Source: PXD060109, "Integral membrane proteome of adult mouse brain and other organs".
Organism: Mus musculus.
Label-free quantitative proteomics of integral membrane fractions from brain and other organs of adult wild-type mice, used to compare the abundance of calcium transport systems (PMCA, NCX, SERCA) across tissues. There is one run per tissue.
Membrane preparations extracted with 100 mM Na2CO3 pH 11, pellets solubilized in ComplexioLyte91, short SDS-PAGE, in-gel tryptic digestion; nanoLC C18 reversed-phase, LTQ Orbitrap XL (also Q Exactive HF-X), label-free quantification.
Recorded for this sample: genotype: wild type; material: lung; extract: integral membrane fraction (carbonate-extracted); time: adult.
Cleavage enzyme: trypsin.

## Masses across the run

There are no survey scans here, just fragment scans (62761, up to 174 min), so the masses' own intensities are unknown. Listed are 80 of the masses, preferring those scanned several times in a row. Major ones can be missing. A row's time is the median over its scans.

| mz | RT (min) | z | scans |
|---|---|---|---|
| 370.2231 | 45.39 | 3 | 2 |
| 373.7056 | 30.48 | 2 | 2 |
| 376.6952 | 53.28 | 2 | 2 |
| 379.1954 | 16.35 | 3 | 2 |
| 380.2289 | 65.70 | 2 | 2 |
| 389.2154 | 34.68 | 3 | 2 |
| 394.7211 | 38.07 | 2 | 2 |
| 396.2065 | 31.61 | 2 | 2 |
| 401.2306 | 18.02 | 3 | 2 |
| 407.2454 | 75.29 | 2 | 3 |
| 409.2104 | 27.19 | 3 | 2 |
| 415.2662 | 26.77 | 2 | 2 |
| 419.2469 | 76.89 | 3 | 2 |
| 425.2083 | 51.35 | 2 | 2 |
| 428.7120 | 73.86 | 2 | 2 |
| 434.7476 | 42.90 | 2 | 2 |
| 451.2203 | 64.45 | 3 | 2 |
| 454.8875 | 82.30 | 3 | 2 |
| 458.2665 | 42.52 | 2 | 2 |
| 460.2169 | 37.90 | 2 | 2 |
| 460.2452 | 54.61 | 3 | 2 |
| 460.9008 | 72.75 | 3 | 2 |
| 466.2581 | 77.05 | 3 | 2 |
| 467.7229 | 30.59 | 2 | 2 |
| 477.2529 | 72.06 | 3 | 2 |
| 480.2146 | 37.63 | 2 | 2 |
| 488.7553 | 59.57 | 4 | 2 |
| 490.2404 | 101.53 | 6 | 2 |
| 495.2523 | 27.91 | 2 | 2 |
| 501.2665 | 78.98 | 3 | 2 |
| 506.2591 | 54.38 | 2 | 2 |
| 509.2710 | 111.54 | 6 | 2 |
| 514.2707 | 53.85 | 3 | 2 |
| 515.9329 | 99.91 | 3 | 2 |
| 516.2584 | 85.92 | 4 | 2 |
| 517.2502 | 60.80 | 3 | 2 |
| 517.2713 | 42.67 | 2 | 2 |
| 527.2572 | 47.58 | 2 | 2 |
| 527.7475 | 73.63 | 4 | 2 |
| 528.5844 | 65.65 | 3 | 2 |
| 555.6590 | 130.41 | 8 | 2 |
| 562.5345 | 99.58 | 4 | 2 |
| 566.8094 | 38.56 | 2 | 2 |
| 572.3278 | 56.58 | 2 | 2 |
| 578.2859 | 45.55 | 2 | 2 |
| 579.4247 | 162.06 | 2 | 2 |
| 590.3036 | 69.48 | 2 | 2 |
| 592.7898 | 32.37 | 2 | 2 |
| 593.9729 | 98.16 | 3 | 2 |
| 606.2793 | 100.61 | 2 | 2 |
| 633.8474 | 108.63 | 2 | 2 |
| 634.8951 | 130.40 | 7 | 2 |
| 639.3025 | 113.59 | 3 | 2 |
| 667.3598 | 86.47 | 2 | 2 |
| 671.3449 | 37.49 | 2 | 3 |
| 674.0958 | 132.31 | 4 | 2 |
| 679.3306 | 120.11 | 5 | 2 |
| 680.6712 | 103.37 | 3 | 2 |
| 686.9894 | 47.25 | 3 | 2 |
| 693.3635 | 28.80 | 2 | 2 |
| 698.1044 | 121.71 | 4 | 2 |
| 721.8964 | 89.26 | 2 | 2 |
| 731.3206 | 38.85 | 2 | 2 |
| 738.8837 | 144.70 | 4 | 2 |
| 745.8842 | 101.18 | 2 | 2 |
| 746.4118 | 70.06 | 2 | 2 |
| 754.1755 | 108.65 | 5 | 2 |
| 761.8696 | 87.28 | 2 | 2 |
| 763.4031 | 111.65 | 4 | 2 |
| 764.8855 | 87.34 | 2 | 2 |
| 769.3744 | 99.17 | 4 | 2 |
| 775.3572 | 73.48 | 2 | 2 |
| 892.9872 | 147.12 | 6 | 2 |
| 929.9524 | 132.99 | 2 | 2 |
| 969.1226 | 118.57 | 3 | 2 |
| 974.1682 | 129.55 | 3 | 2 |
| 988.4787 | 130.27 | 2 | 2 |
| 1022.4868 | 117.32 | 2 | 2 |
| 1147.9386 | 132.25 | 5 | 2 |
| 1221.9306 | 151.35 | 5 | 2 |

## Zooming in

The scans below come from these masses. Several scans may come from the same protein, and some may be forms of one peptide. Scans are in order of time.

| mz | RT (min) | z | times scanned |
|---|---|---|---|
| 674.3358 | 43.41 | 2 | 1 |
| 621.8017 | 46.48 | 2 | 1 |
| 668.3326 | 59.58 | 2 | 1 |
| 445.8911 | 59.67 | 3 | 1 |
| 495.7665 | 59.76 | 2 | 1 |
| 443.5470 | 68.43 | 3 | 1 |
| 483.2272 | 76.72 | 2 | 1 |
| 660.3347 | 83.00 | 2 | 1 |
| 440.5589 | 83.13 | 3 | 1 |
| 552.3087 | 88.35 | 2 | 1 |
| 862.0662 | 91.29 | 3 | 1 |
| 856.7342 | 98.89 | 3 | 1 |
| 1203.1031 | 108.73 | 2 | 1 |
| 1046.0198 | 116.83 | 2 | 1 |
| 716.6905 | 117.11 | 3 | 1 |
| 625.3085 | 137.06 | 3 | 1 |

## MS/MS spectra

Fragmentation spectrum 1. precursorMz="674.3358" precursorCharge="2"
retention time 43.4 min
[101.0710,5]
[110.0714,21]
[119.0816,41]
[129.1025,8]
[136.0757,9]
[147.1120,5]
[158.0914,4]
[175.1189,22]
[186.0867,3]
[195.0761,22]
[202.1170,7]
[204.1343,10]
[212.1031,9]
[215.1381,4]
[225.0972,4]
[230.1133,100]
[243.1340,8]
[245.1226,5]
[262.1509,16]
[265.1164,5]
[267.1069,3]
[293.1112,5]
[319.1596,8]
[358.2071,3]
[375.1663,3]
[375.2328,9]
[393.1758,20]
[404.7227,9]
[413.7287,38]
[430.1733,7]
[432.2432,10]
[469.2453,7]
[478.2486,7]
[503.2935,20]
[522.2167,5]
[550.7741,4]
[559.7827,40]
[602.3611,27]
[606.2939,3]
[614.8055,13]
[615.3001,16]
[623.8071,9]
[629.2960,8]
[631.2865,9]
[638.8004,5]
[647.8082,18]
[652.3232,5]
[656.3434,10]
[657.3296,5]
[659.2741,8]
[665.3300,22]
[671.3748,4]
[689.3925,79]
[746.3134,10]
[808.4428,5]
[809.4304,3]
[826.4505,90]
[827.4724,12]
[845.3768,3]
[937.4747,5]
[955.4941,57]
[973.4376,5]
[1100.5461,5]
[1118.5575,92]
Best hit: TQYEHSVQISR (prob. 99%)
Protein: SEC14-like 3 (S. cerevisiae) (Sec14l3, Q5SQ27)
Identified fragments: 230.11 -> b2+, 1118.56 -> y9+, 826.45 -> y7+, 689.39 -> y6+, 955.49 -> y8+, 559.78 -> y9++, 413.73 -> y7++, 602.36 -> y5+, 665.33 -> p-H2O++, 175.12 -> y1+, 110.07 -> Imm-H, 503.29 -> y4+, 393.18 -> b3+, 615.30 -> y10-NH3++, 262.15 -> y2+, 614.81 -> y10-H2O++, 746.31 -> b6+, 631.29 -> a5+, 375.23 -> y3+, 404.72 -> y7-H2O++, 136.08 -> Imm-Y, 212.10 -> b2-H2O+, 623.81 -> y10++, 659.27 -> b5+, 430.17 -> int YEH, 478.25 -> y8++, 469.25 -> y8-H2O++, 202.12 -> a2+, 522.22 -> b4+, 1100.55 -> y9-H2O+, 245.12 -> y2-NH3+, 973.44 -> b8+, 293.11 -> int YE, 101.07 -> Imm-Q, 937.47 -> y8-H2O+, 808.44 -> y7-H2O+, 265.12 -> int YE-CO, 550.77 -> y9-H2O++, 158.09 -> y1-NH3+, 225.10 -> int HS, 671.37 -> y6-H2O+, 845.38 -> b7+, 809.43 -> y7-NH3+, 267.11 -> int EH, 358.21 -> y3-NH3+, 375.17 -> b3-H2O+

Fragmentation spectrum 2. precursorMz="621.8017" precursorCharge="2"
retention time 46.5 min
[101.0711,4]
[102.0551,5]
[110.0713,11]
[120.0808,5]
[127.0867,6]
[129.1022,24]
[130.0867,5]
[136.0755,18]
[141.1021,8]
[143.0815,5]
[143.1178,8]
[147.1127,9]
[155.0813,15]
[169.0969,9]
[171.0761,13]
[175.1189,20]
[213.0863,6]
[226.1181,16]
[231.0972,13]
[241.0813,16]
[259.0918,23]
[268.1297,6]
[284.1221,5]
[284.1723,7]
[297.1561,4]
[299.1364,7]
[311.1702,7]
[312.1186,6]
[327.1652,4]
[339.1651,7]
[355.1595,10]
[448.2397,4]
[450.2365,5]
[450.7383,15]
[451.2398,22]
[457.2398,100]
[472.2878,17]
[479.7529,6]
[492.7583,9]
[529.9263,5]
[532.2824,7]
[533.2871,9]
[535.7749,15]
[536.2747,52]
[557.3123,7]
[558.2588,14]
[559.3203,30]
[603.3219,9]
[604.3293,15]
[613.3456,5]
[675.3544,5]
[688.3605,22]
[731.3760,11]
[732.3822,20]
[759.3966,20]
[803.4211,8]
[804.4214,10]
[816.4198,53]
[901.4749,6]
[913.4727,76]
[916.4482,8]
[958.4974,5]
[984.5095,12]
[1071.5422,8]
Best hit: EEAPGAESPSLR (prob. 99%)
Protein: Transmembrane and ubiquitin-like domain-containing protein 1 (Tmub1, Q9JMG3)
Identified fragments: 457.24 -> y9++, 913.47 -> y9+, 816.42 -> y8+, 559.32 -> y5+, 259.09 -> b2+, 688.36 -> y6+, 759.40 -> y7+, 175.12 -> y1+, 472.29 -> y4+, 241.08 -> b2-H2O+, 226.12 -> int APG, 155.08 -> int PG, 231.10 -> a2+, 984.51 -> y10+, 355.16 -> int EAPG, 169.10 -> int AP, 492.76 -> y10++, 141.10 -> int AP-CO, 127.09 -> int PG-CO, 312.12 -> b3-H2O+, 102.06 -> a1+, 297.16 -> int APGA

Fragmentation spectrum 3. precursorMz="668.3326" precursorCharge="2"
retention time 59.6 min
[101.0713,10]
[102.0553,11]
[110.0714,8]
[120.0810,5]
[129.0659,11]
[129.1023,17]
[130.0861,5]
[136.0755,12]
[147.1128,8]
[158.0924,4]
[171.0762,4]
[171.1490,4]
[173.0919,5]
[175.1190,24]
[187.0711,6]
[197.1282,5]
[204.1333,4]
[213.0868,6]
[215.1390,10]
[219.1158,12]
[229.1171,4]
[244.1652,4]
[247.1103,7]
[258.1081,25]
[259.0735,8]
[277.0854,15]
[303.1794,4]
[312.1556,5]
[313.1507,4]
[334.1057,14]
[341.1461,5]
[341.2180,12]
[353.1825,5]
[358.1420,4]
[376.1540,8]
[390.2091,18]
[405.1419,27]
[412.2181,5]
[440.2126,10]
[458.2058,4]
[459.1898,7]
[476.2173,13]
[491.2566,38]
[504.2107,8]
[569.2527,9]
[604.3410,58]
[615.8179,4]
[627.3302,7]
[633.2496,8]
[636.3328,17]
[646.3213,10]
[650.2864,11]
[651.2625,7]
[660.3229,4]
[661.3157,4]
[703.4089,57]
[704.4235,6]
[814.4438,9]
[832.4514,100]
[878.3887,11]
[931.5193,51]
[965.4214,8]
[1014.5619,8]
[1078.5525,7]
Best hit: AGEM[Oxidation]VEVLTSQR (prob. 99%)
Protein: SEC14-like 3 (S. cerevisiae) (Sec14l3, Q5SQ27)
Identified fragments: 832.45 -> y7+, 604.34 -> y5+, 703.41 -> y6+, 931.52 -> y8+, 491.26 -> y4+, 405.14 -> b4+, 258.11 -> b3+, 175.12 -> y1+, 390.21 -> y3+, 636.33 -> p-CH4SO++, 277.09 -> int EM[Oxidation], 334.11 -> int GEM[Oxidation], 476.22 -> a5+, 219.12 -> int M[Oxidation]V-CO, 102.06 -> Imm-E, 129.07 -> b2+, 215.14 -> int LT, 101.07 -> a2+, 440.21 -> b5-CH4SO+, 569.25 -> b6-CH4SO+, 814.44 -> y7-H2O+, 259.07 -> int EM[Oxidation]-H2O, 376.15 -> int EM[Oxidation]V, 1014.56 -> y9-CH4SO+, 633.25 -> b6+, 504.21 -> b5+, 1078.55 -> y9+, 247.11 -> int M[Oxidation]V, 187.07 -> int GE, 197.13 -> int LT-H2O, 341.15 -> b4-CH4SO+, 303.18 -> y2+, 358.14 -> int EM[Oxidation]V-H2O, 229.12 -> int VE, 158.09 -> y1-NH3+

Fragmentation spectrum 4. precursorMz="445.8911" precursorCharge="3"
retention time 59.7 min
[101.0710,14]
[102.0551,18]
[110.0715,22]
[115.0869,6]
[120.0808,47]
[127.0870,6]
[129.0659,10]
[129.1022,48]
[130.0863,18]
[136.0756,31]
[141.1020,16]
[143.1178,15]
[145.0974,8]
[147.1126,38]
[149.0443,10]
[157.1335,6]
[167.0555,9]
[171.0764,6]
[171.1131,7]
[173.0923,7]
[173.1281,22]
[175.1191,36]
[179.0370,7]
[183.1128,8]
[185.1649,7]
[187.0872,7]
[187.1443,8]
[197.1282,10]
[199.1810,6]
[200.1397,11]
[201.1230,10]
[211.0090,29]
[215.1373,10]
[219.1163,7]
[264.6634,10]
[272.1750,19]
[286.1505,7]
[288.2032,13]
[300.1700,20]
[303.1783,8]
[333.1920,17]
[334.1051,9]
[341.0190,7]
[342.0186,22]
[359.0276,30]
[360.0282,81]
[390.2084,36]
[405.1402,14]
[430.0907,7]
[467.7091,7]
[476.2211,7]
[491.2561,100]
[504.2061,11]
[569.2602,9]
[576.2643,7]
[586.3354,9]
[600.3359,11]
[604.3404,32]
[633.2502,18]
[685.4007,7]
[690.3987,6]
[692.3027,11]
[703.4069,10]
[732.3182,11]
The same neutral mass as scan 3, in a different charge state and at about the same time. The peaks in common include scan 3's b5+, b6+, y1+, y2+, y3+, y4+, y5+ and y6+.
Best hit: AGEM[Oxidation]VEVLTSQR (prob. 99%)
Protein: SEC14-like 3 (S. cerevisiae) (Sec14l3, Q5SQ27)
Identified fragments: 491.26 -> y4+, 390.21 -> y3+, 175.12 -> y1+, 604.34 -> y5+, 633.25 -> b6+, 102.06 -> Imm-E, 405.14 -> b4+, 101.07 -> a2+, 732.32 -> b7+, 504.21 -> b5+, 703.41 -> y6+, 129.07 -> b2+, 586.34 -> y5-H2O+, 334.11 -> int GEM[Oxidation], 303.18 -> y2+, 286.15 -> y2-NH3+, 685.40 -> y6-H2O+

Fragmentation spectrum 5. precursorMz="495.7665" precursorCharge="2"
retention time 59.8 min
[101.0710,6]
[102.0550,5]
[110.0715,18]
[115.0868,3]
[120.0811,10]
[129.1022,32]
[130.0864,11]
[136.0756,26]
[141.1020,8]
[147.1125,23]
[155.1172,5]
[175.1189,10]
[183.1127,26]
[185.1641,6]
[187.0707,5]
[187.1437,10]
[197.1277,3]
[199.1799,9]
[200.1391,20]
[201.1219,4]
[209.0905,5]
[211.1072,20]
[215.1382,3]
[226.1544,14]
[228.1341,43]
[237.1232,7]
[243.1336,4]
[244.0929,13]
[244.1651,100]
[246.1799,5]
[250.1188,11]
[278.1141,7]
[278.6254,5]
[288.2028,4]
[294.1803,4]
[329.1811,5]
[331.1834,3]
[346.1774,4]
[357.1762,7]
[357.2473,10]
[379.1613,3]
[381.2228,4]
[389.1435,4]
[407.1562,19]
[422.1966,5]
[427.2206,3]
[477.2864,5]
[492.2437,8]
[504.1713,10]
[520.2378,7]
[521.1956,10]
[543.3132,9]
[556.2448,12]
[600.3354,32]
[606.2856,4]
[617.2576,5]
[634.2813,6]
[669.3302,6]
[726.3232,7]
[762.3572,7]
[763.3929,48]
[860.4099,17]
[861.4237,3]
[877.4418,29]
Best hit: INYGGEIPK (prob. 99%)
Protein: SEC14-like 3 (S. cerevisiae) (Sec14l3, Q5SQ27)
Identified fragments: 244.17 -> y2+, 763.39 -> y7+, 228.13 -> b2+, 600.34 -> y6+, 129.10 -> y1-H2O+, 877.44 -> y8+, 136.08 -> Imm-Y, 147.11 -> y1+, 200.14 -> a2+, 211.11 -> b2-NH3+, 407.16 -> int YGGE, 860.41 -> y8-NH3+, 226.15 -> y2-H2O+, 244.09 -> int GGE, 250.12 -> int NY-CO, 130.09 -> y1-NH3+, 357.25 -> y3+, 543.31 -> y5+, 278.11 -> int NY, 357.18 -> int GGEI, 634.28 -> b6+, 187.07 -> int GE, 617.26 -> b6-NH3+, 102.06 -> Imm-E, 606.29 -> a6+, 243.13 -> int EI, 215.14 -> int EI-CO

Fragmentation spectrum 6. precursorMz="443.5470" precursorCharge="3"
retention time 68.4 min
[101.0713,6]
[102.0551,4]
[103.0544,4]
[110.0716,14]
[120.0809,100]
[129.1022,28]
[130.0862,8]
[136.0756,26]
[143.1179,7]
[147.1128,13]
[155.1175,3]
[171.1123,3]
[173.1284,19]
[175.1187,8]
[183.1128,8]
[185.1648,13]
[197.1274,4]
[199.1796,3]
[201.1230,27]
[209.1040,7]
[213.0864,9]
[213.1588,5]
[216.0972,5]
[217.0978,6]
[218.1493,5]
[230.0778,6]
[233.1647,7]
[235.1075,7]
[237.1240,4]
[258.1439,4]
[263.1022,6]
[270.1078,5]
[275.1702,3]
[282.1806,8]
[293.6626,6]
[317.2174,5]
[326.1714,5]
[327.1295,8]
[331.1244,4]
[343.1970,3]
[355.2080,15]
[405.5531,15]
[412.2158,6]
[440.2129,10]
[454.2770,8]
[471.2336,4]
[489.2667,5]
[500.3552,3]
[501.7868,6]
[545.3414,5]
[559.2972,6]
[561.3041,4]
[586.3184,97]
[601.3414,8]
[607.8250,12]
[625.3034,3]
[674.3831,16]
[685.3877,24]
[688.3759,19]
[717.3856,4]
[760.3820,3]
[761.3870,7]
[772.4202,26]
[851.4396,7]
Best hit: FDNTYSFVHAK (prob. 99%)
Protein: SEC14-like 3 (S. cerevisiae) (Sec14l3, Q5SQ27)
Identified fragments: 120.08 -> Imm-F, 129.10 -> y1-H2O+, 201.12 -> y2-NH3+, 136.08 -> Imm-Y, 688.38 -> y6+, 355.21 -> y3+, 110.07 -> Imm-H, 147.11 -> y1+, 601.34 -> y5+, 454.28 -> y4+, 130.09 -> y1-NH3+, 235.11 -> a2+, 851.44 -> y7+, 263.10 -> b2+, 218.15 -> y2+, 331.12 -> int DNT, 471.23 -> int SFVH

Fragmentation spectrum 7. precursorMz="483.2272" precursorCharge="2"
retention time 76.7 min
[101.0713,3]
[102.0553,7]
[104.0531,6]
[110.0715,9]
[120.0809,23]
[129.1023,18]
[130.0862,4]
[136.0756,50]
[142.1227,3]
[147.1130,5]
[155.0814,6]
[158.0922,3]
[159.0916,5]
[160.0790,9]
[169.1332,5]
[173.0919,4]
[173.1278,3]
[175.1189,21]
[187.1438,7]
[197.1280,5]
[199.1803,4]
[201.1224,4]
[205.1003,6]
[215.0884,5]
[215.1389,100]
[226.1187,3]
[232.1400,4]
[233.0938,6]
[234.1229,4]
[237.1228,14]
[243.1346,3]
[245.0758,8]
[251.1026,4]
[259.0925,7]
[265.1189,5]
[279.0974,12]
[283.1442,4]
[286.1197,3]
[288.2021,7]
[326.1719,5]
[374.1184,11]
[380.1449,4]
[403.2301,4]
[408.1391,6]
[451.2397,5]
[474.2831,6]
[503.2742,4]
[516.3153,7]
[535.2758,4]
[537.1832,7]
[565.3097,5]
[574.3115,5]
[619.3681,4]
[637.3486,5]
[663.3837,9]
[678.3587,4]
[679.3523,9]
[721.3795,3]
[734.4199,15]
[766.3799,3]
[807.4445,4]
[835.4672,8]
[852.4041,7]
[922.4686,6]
Best hit: YDEELTPV (prob. 90%)
Protein: SEC14-like 3 (S. cerevisiae) (Sec14l3, Q5SQ27)
Identified fragments: 215.14 -> y2+, 136.08 -> Imm-Y, 279.10 -> b2+, 374.12 -> int DEE, 102.06 -> Imm-E, 537.18 -> b4+, 408.14 -> b3+, 197.13 -> y2-H2O+, 380.14 -> a3+, 251.10 -> a2+
Likely interfering peptide: MTAFIVER (2+, m/z 483.76): 175.12 -> y1+, 233.09 -> b2+, 403.23 -> y3+, 516.32 -> y4+, 663.38 -> y5+, 734.42 -> y6+, 835.47 -> y7+

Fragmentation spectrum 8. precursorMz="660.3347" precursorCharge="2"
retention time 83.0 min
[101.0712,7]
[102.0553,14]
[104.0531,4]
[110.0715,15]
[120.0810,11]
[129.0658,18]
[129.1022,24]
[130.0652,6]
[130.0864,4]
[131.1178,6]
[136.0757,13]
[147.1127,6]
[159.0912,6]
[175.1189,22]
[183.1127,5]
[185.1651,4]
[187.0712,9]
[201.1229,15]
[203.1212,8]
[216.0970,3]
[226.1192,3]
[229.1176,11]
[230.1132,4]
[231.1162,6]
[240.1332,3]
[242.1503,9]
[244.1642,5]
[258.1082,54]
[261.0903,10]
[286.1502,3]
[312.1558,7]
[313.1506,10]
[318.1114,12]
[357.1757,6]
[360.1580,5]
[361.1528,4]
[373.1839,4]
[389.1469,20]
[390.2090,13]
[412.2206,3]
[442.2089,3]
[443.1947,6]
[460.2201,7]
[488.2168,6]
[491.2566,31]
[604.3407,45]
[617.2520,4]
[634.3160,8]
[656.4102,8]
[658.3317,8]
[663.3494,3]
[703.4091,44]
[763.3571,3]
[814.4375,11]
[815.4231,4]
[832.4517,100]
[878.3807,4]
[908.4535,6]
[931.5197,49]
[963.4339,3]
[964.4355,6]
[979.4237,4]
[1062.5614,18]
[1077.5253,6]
Compared with scan 3, the neutral mass is about 16.00 Da lighter. The peaks in common include scan 3's b3+, y1+, y3+, y4+, y5+, y6+, y7+ and y8+. Shifted by that mass: scan 3's b4+ to 389.15, b5+ to 488.22, y9+ to 1062.56.
Best hit: AGEMVEVLTSQR (prob. 99%)
Protein: SEC14-like 3 (S. cerevisiae) (Sec14l3, Q5SQ27)
Identified fragments: 832.45 -> y7+, 258.11 -> b3+, 931.52 -> y8+, 604.34 -> y5+, 703.41 -> y6+, 491.26 -> y4+, 175.12 -> y1+, 389.15 -> b4+, 129.07 -> b2+, 1062.56 -> y9+, 201.12 -> int VE-CO, 102.06 -> Imm-E, 390.21 -> y3+, 318.11 -> int GEM, 229.12 -> int VE, 814.44 -> y7-H2O+, 261.09 -> int EM, 187.07 -> int GE, 203.12 -> int MV-CO, 101.07 -> a2+, 460.22 -> a5+, 231.12 -> int MV, 488.22 -> b5+, 360.16 -> int EMV, 361.15 -> a4+, 230.11 -> a3+, 104.05 -> Imm-M, 815.42 -> y7-NH3+, 373.18 -> y3-NH3+, 286.15 -> y2-NH3+, 216.10 -> int SQ

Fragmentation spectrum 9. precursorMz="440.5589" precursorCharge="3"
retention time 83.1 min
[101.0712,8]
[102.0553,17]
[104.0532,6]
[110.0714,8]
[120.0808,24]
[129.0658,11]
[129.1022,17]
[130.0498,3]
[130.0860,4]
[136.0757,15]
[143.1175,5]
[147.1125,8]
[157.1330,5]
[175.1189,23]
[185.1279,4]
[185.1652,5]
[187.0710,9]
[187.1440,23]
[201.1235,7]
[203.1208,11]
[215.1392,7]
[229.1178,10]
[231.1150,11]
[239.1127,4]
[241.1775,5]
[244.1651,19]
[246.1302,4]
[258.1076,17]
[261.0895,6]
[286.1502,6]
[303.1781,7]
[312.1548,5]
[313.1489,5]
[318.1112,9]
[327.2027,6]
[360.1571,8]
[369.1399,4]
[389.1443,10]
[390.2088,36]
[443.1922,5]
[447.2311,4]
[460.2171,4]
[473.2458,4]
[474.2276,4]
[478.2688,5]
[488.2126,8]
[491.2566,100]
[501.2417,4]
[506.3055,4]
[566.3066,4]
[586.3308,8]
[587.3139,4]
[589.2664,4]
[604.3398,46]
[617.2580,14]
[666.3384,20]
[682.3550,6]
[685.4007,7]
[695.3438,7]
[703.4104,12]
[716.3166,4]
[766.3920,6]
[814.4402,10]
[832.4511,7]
The same neutral mass as scan 8, in a different charge state and at about the same time. Recurring here: that scan's b4+, b5+, y1+, y3+, y4+, y5+, y6+ and y7+.
Best hit: AGEMVEVLTSQR (prob. 99%)
Protein: SEC14-like 3 (S. cerevisiae) (Sec14l3, Q5SQ27)
Identified fragments: 491.26 -> y4+, 604.34 -> y5+, 390.21 -> y3+, 187.14 -> int LT-CO, 175.12 -> y1+, 258.11 -> b3+, 102.06 -> Imm-E, 617.26 -> b6+, 703.41 -> y6+, 203.12 -> int MV-CO, 129.07 -> b2+, 231.12 -> int MV, 229.12 -> int VE, 814.44 -> y7-H2O+, 389.14 -> b4+, 187.07 -> int GE, 318.11 -> int GEM, 586.33 -> y5-H2O+, 360.16 -> int EMV, 488.21 -> b5+, 101.07 -> a2+, 685.40 -> y6-H2O+, 832.45 -> y7+, 303.18 -> y2+, 201.12 -> int VE-CO, 215.14 -> int LT, 261.09 -> int EM, 104.05 -> Imm-M, 286.15 -> y2-NH3+, 474.23 -> y4-NH3+, 589.27 -> a6+, 587.31 -> y5-NH3+, 246.13 -> y4++, 473.25 -> y4-H2O+

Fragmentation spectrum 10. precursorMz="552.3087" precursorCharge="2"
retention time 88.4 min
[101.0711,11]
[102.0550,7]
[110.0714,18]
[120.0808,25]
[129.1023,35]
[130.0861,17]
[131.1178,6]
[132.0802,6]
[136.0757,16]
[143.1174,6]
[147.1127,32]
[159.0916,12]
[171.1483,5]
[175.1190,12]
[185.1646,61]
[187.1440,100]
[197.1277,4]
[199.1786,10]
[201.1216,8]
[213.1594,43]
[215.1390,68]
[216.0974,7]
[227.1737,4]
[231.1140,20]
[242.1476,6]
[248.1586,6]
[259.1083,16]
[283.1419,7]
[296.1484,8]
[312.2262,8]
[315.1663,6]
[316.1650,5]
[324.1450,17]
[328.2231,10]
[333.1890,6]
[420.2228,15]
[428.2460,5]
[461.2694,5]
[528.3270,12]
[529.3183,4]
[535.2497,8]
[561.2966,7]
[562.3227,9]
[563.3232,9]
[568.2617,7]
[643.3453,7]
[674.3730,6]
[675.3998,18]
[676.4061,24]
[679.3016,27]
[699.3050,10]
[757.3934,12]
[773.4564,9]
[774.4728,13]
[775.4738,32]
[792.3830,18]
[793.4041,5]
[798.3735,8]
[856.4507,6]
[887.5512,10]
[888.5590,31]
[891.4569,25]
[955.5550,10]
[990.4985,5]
Best hit: IVVLGSN[Deamidated]SWK (prob. 99%)
Protein: SEC14-like 3 (S. cerevisiae) (Sec14l3, Q5SQ27)
Identified fragments: 185.16 -> a2+, 213.16 -> b2+, 129.10 -> y1-H2O+, 147.11 -> y1+, 679.30 -> y6+, 891.46 -> y8+, 792.38 -> y7+, 130.09 -> y1-NH3+, 420.22 -> y3+, 159.09 -> Imm-W, 535.25 -> y4+, 312.23 -> b3+, 333.19 -> y2+, 316.17 -> y2-NH3+

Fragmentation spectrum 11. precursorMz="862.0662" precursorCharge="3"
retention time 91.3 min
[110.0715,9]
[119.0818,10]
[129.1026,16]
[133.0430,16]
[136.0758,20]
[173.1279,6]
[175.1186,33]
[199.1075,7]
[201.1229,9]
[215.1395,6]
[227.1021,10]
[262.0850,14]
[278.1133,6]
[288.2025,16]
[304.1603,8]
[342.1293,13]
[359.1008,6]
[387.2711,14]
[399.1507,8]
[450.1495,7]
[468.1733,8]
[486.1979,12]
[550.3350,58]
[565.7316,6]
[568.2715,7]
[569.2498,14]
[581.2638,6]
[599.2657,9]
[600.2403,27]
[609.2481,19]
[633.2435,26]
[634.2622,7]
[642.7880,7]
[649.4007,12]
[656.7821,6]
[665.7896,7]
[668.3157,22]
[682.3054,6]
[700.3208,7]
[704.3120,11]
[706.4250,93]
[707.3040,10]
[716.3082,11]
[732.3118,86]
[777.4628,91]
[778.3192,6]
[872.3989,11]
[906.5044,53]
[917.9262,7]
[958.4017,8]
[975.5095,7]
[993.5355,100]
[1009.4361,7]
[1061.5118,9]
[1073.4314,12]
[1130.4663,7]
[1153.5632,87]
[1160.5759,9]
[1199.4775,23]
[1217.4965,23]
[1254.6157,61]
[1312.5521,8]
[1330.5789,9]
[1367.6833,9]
Best hit: YNAHM[Oxidation]VPEDGSLTC[Carbamidomethyl]SEAGVYVLR (prob. 99%)
Protein: SEC14-like 3 (S. cerevisiae) (Sec14l3, Q5SQ27)
Identified fragments: 993.54 -> y9+, 706.43 -> y6+, 777.46 -> y7+, 1153.56 -> y10+, 732.31 -> b6+, 1254.62 -> y11+, 550.34 -> y4+, 906.50 -> y8+, 175.12 -> y1+, 600.24 -> b11-H2O++, 633.24 -> b5+, 1199.48 -> b11-H2O+, 1217.50 -> b11+, 668.32 -> b6-CH4SO+, 136.08 -> Imm-Y, 609.25 -> b11++, 288.20 -> y2+, 133.04 -> Imm-C(cam), 387.27 -> y3+, 262.09 -> int TC[Carbamidomethyl], 569.25 -> b5-CH4SO+, 342.13 -> int PED, 649.40 -> y5+, 1073.43 -> b9+, 716.31 -> b13++, 707.30 -> b13-H2O++, 227.10 -> int PE, 110.07 -> Imm-H, 1330.58 -> b12+, 201.12 -> int SL, 599.27 -> int PEDGSL, 399.15 -> int PEDG, 1312.55 -> b12-H2O+, 958.40 -> b8+, 665.79 -> b12++, 1130.47 -> b10+, 199.11 -> int PE-CO, 917.93 -> y17-H2O++, 1009.44 -> b9-CH4SO+, 565.73 -> b10++, 278.11 -> b2+, 215.14 -> int LT, 173.13 -> int SL-CO, 656.78 -> b12-H2O++

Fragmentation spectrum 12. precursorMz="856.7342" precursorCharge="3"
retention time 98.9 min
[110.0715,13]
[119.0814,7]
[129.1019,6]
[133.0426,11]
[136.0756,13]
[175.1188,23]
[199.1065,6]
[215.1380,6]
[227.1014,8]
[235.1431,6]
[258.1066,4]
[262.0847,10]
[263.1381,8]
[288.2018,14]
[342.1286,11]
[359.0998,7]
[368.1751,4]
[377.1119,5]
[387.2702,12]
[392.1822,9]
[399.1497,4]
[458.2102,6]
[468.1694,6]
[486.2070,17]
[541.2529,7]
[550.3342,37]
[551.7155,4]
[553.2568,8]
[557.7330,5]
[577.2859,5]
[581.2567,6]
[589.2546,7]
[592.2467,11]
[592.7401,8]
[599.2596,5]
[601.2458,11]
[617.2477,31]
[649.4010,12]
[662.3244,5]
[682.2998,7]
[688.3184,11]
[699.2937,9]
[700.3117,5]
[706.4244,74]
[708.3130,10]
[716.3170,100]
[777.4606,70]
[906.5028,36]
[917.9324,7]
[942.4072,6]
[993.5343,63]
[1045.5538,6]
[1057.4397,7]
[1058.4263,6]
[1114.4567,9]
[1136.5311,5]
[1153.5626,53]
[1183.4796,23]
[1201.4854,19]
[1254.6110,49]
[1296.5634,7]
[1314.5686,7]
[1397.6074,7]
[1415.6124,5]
Relative to scan 11, the neutral mass is about 16.00 Da lighter. Recurring here: that scan's y4+, y5+, y6+, y7+, y8+, y9+, y10+ and y11+. Moved by the same mass: that scan's b5+ to 617.25, b6+ to 716.32, b8+ to 942.41, b9+ to 1057.44, b10+ to 1114.46.
Best hit: YNAHMVPEDGSLTC[Carbamidomethyl]SEAGVYVLR (prob. 99%)
Protein: SEC14-like 3 (S. cerevisiae) (Sec14l3, Q5SQ27)
Identified fragments: 716.32 -> b6+, 706.42 -> y6+, 777.46 -> y7+, 993.53 -> y9+, 1153.56 -> y10+, 1254.61 -> y11+, 550.33 -> y4+, 906.50 -> y8+, 617.25 -> b5+, 1183.48 -> b11-H2O+, 175.12 -> y1+, 1201.49 -> b11+, 486.21 -> b4+, 288.20 -> y2+, 110.07 -> Imm-H, 136.08 -> Imm-Y, 387.27 -> y3+, 649.40 -> y5+, 688.32 -> a6+, 601.25 -> b11++, 133.04 -> Imm-C(cam), 592.25 -> b11-H2O++, 342.13 -> int PED, 262.08 -> int TC[Carbamidomethyl], 708.31 -> b13++, 1114.46 -> b10+, 699.29 -> b6-NH3+, 263.14 -> int VY, 592.74 -> b11-NH3++, 227.10 -> int PE, 1314.57 -> b12+, 589.25 -> a5+, 1057.44 -> b9+, 917.93 -> y17-H2O++, 1397.61 -> b13-H2O+, 1296.56 -> b12-H2O+, 359.10 -> int C[Carbamidomethyl]SE-H2O, 215.14 -> int LT, 199.11 -> int PE-CO, 235.14 -> int VY-CO, 458.21 -> a4+, 942.41 -> b8+, 557.73 -> b10++, 377.11 -> int C[Carbamidomethyl]SE, 577.29 -> y10++, 1415.61 -> b13+, 1136.53 -> y10-NH3+, 258.11 -> int EAG, 399.15 -> int PEDG, 368.18 -> int HMV

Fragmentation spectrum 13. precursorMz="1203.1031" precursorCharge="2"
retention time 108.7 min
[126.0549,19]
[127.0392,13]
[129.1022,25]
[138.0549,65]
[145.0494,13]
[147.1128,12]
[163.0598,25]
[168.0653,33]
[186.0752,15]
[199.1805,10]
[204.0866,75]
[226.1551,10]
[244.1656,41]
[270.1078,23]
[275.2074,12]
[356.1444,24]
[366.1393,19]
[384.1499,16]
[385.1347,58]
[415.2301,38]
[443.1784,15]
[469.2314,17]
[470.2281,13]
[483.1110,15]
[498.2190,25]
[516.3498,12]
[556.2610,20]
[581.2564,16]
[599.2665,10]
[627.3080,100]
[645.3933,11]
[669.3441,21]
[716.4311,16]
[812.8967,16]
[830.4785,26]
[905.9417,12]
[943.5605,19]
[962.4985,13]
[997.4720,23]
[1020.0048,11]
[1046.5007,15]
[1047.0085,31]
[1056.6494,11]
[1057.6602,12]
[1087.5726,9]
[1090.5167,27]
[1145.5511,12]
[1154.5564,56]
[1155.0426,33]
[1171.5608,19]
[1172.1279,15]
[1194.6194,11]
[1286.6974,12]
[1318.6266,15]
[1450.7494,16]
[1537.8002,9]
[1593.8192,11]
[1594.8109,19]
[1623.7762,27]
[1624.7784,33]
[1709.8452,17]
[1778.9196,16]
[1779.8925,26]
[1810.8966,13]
Best hit: LISPEELPAHFGGTLTDPDGNPK (prob. 90%)
Protein: SEC14-like 3 (S. cerevisiae) (Sec14l3, Q5SQ27)
Identified fragments: 627.31 -> y6+, 385.13 -> int DPDG, 244.17 -> y2+, 415.23 -> y4+, 1624.78 -> y16+ M+1, 1047.01 -> y20++ M+1, 1623.78 -> y16+, 129.10 -> y1-H2O+, 356.14 -> int PEE, 270.11 -> int PDG, 669.34 -> b6+, 1171.56 -> y12+, 469.23 -> int PEEL, 384.15 -> int PDGN, 1318.63 -> y13+, 443.18 -> int SPEE, 1046.50 -> y20++, 147.11 -> y1+, 199.18 -> a2+, 226.16 -> y2-H2O+, 1087.57 -> b10+

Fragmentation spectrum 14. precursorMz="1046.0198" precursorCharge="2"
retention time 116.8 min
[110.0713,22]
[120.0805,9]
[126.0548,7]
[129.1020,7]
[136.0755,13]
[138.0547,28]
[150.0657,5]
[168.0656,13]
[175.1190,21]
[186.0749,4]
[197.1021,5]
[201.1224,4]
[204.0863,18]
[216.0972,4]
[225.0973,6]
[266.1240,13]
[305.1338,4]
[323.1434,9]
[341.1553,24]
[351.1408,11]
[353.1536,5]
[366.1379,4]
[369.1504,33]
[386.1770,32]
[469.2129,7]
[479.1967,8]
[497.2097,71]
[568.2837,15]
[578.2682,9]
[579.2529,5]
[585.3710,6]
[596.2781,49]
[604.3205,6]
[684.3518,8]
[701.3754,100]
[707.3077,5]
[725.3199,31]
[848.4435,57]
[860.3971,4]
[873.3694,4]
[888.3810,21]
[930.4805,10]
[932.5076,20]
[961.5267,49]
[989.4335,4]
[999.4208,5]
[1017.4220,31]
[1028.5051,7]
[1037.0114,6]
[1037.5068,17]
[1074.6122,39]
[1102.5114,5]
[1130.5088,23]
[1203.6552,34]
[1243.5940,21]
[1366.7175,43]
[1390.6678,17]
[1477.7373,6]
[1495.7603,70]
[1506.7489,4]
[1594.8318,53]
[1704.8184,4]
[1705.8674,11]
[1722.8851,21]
Best hit: GSSHQVEYEILFPGC[Carbamidomethyl]VLR (prob. 99%)
Protein: SEC14-like 3 (S. cerevisiae) (Sec14l3, Q5SQ27)
Identified fragments: 701.38 -> y6+, 497.21 -> b5+, 1495.76 -> y12+, 848.44 -> y7+, 1594.83 -> y13+, 596.28 -> b6+, 961.53 -> y8+, 1366.72 -> y11+, 1074.61 -> y9+, 1203.66 -> y10+, 369.15 -> b4+, 725.32 -> b7+, 1017.42 -> b9+, 341.16 -> a4+, 1130.51 -> b10+, 110.07 -> Imm-H, 1722.89 -> y14+, 1243.59 -> b11+, 175.12 -> y1+, 888.38 -> b8+, 1037.51 -> p-NH3++, 1390.67 -> b12+, 568.28 -> a6+, 136.08 -> Imm-Y, 266.12 -> int HQ, 1705.87 -> y14-NH3+, 351.14 -> b4-H2O+, 930.48 -> y15++, 120.08 -> Imm-F, 578.27 -> b6-H2O+, 684.35 -> y6-NH3+, 479.20 -> b5-H2O+, 469.21 -> a5+, 1037.01 -> p-H2O++, 1477.74 -> y12-H2O+, 225.10 -> int SH, 604.32 -> y5+, 707.31 -> b7-H2O+, 999.42 -> b9-H2O+, 197.10 -> int SH-CO, 579.25 -> b6-NH3+, 353.15 -> int SHQ, 1102.51 -> a10+, 989.43 -> a9+

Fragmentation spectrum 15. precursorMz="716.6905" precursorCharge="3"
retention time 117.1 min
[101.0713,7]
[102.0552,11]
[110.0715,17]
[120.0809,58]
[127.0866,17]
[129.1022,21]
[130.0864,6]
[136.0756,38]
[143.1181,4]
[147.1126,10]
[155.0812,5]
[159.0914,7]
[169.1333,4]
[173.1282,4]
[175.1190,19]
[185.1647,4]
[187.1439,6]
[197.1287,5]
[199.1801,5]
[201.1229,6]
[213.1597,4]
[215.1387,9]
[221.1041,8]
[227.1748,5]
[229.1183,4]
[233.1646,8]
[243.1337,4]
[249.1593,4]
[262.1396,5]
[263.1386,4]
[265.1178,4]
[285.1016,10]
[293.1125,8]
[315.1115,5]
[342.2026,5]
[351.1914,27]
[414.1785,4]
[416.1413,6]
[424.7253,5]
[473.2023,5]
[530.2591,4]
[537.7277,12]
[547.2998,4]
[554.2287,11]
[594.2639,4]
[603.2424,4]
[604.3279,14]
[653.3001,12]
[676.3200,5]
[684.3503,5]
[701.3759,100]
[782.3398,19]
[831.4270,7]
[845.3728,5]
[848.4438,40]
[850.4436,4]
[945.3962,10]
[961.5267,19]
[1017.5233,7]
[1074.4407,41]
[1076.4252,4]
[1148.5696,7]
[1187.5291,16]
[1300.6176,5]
Against scan 14, the neutral mass is about 57.02 Da heavier. Recurring here: scan 14's y1+, y5+, y6+, y7+ and y8+. Moved by the same mass: that scan's b5+ to 554.23, b6+ to 653.30, b7+ to 782.34, b8+ to 945.40, b9+ to 1074.44.
Best hit: GSSH[Carbamidomethyl]QVEYEILFPGC[Carbamidomethyl]VLR (prob. 70%)
Protein: SEC14-like 3 (S. cerevisiae) (Sec14l3, Q5SQ27), if the peptide is right
Identified fragments: 701.38 -> y6+, 120.08 -> Imm-F, 1074.44 -> b9+, 848.44 -> y7+, 136.08 -> Imm-Y, 351.19 -> y6++, 782.34 -> b7+, 961.53 -> y8+, 175.12 -> y1+, 110.07 -> Imm-H, 127.09 -> int PG-CO, 1187.53 -> b10+, 604.33 -> y5+, 653.30 -> b6+, 537.73 -> b9++, 102.06 -> Imm-E, 554.23 -> b5+, 945.40 -> b8+, 215.14 -> int EI-CO, 293.11 -> int EY, 101.07 -> Imm-Q, 831.43 -> y7-NH3+, 201.12 -> int VE-CO, 199.18 -> int IL-CO, 155.08 -> int PG, 227.17 -> int IL, 424.73 -> y7++, 684.35 -> y6-NH3+, 315.11 -> int PGC[Carbamidomethyl], 473.20 -> b8++, 1300.62 -> b11+, 594.26 -> b10++, 185.16 -> int VL-CO, 213.16 -> int VL, 229.12 -> int VE, 265.12 -> int EY-CO, 414.18 -> int PGC[Carbamidomethyl]V, 243.13 -> int EI, 547.30 -> y4+

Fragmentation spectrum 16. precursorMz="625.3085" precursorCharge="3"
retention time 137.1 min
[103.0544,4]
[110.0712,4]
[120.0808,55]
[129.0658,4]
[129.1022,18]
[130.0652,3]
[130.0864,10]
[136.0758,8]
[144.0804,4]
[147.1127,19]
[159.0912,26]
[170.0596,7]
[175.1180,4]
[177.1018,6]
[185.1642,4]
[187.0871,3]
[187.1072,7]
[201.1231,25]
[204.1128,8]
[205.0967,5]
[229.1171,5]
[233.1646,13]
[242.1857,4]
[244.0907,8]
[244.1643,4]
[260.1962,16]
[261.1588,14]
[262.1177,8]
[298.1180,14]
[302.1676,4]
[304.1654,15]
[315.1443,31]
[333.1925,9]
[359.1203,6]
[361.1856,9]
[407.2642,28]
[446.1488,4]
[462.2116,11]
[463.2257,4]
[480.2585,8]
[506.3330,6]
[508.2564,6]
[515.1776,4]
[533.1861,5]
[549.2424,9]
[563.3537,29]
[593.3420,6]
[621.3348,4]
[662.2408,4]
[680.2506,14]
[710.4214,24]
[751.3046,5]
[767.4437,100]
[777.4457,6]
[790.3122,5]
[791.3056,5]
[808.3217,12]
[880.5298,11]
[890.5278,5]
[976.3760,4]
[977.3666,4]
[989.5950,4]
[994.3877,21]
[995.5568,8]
Best hit: WQFSSDGADIGFGVFLK (prob. 99%)
Protein: SEC14-like 3 (S. cerevisiae) (Sec14l3, Q5SQ27)
Identified fragments: 767.44 -> y7+, 120.08 -> Imm-F, 315.14 -> b2+, 563.35 -> y5+, 407.26 -> y3+, 159.09 -> Imm-W, 201.12 -> int DI-CO, 710.42 -> y6+, 994.39 -> b9+, 147.11 -> y1+, 129.10 -> y1-H2O+, 260.20 -> y2+, 304.17 -> int FGV, 298.12 -> b2-NH3+, 261.16 -> int FL, 233.16 -> int FL-CO, 808.32 -> b7+, 462.21 -> b3+, 880.53 -> y8+, 130.09 -> y1-NH3+, 549.24 -> b4+, 361.19 -> int GFGV, 262.12 -> int GFG, 244.09 -> int DGA, 995.56 -> y9+, 177.10 -> int GF-CO, 506.33 -> y4+, 359.12 -> int DGAD, 790.31 -> b7-H2O+, 751.30 -> b6+, 229.12 -> int DI, 205.10 -> int GF, 976.38 -> b9-H2O+, 242.19 -> y2-H2O+, 129.07 -> int GA, 977.37 -> b9-NH3+

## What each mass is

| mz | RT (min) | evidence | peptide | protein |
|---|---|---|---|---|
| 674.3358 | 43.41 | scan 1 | TQYEHSVQISR | Sec14l3 |
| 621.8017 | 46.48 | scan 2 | EEAPGAESPSLR | Tmub1 |
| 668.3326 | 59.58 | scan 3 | AGEM[Oxidation]VEVLTSQR | Sec14l3 |
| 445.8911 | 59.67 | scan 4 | AGEM[Oxidation]VEVLTSQR | Sec14l3 |
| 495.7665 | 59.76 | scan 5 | INYGGEIPK | Sec14l3 |
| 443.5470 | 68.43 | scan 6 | FDNTYSFVHAK | Sec14l3 |
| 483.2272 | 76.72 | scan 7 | YDEELTPV | Sec14l3 |
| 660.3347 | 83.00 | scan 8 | AGEMVEVLTSQR | Sec14l3 |
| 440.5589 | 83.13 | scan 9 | AGEMVEVLTSQR | Sec14l3 |
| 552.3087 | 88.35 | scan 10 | IVVLGSN[Deamidated]SWK | Sec14l3 |
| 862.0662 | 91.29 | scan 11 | YNAHM[Oxidation]VPEDGSLTC[Carbamidomethyl]SEAGVYVLR | Sec14l3 |
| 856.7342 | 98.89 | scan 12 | YNAHMVPEDGSLTC[Carbamidomethyl]SEAGVYVLR | Sec14l3 |
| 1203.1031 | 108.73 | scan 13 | LISPEELPAHFGGTLTDPDGNPK | Sec14l3 |
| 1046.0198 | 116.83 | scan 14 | GSSHQVEYEILFPGC[Carbamidomethyl]VLR | Sec14l3 |
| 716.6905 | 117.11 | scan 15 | GSSH[Carbamidomethyl]QVEYEILFPGC[Carbamidomethyl]VLR (uncertain) | Sec14l3, if the peptide is right |
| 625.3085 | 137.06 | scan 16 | WQFSSDGADIGFGVFLK | Sec14l3 |

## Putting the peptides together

- Scans 1, 3, 4, 5, 6, 7, 8, 9, 10, 11, 12, 13, 14 and 16: 10 peptides of SEC14-like 3 (S. cerevisiae) (Sec14l3, Q5SQ27). These scans cover residues 217-226, 232-254, 259-267, 277-322, 331-376 and 394-401 of its 401 residues. Scan 15 may belong here too.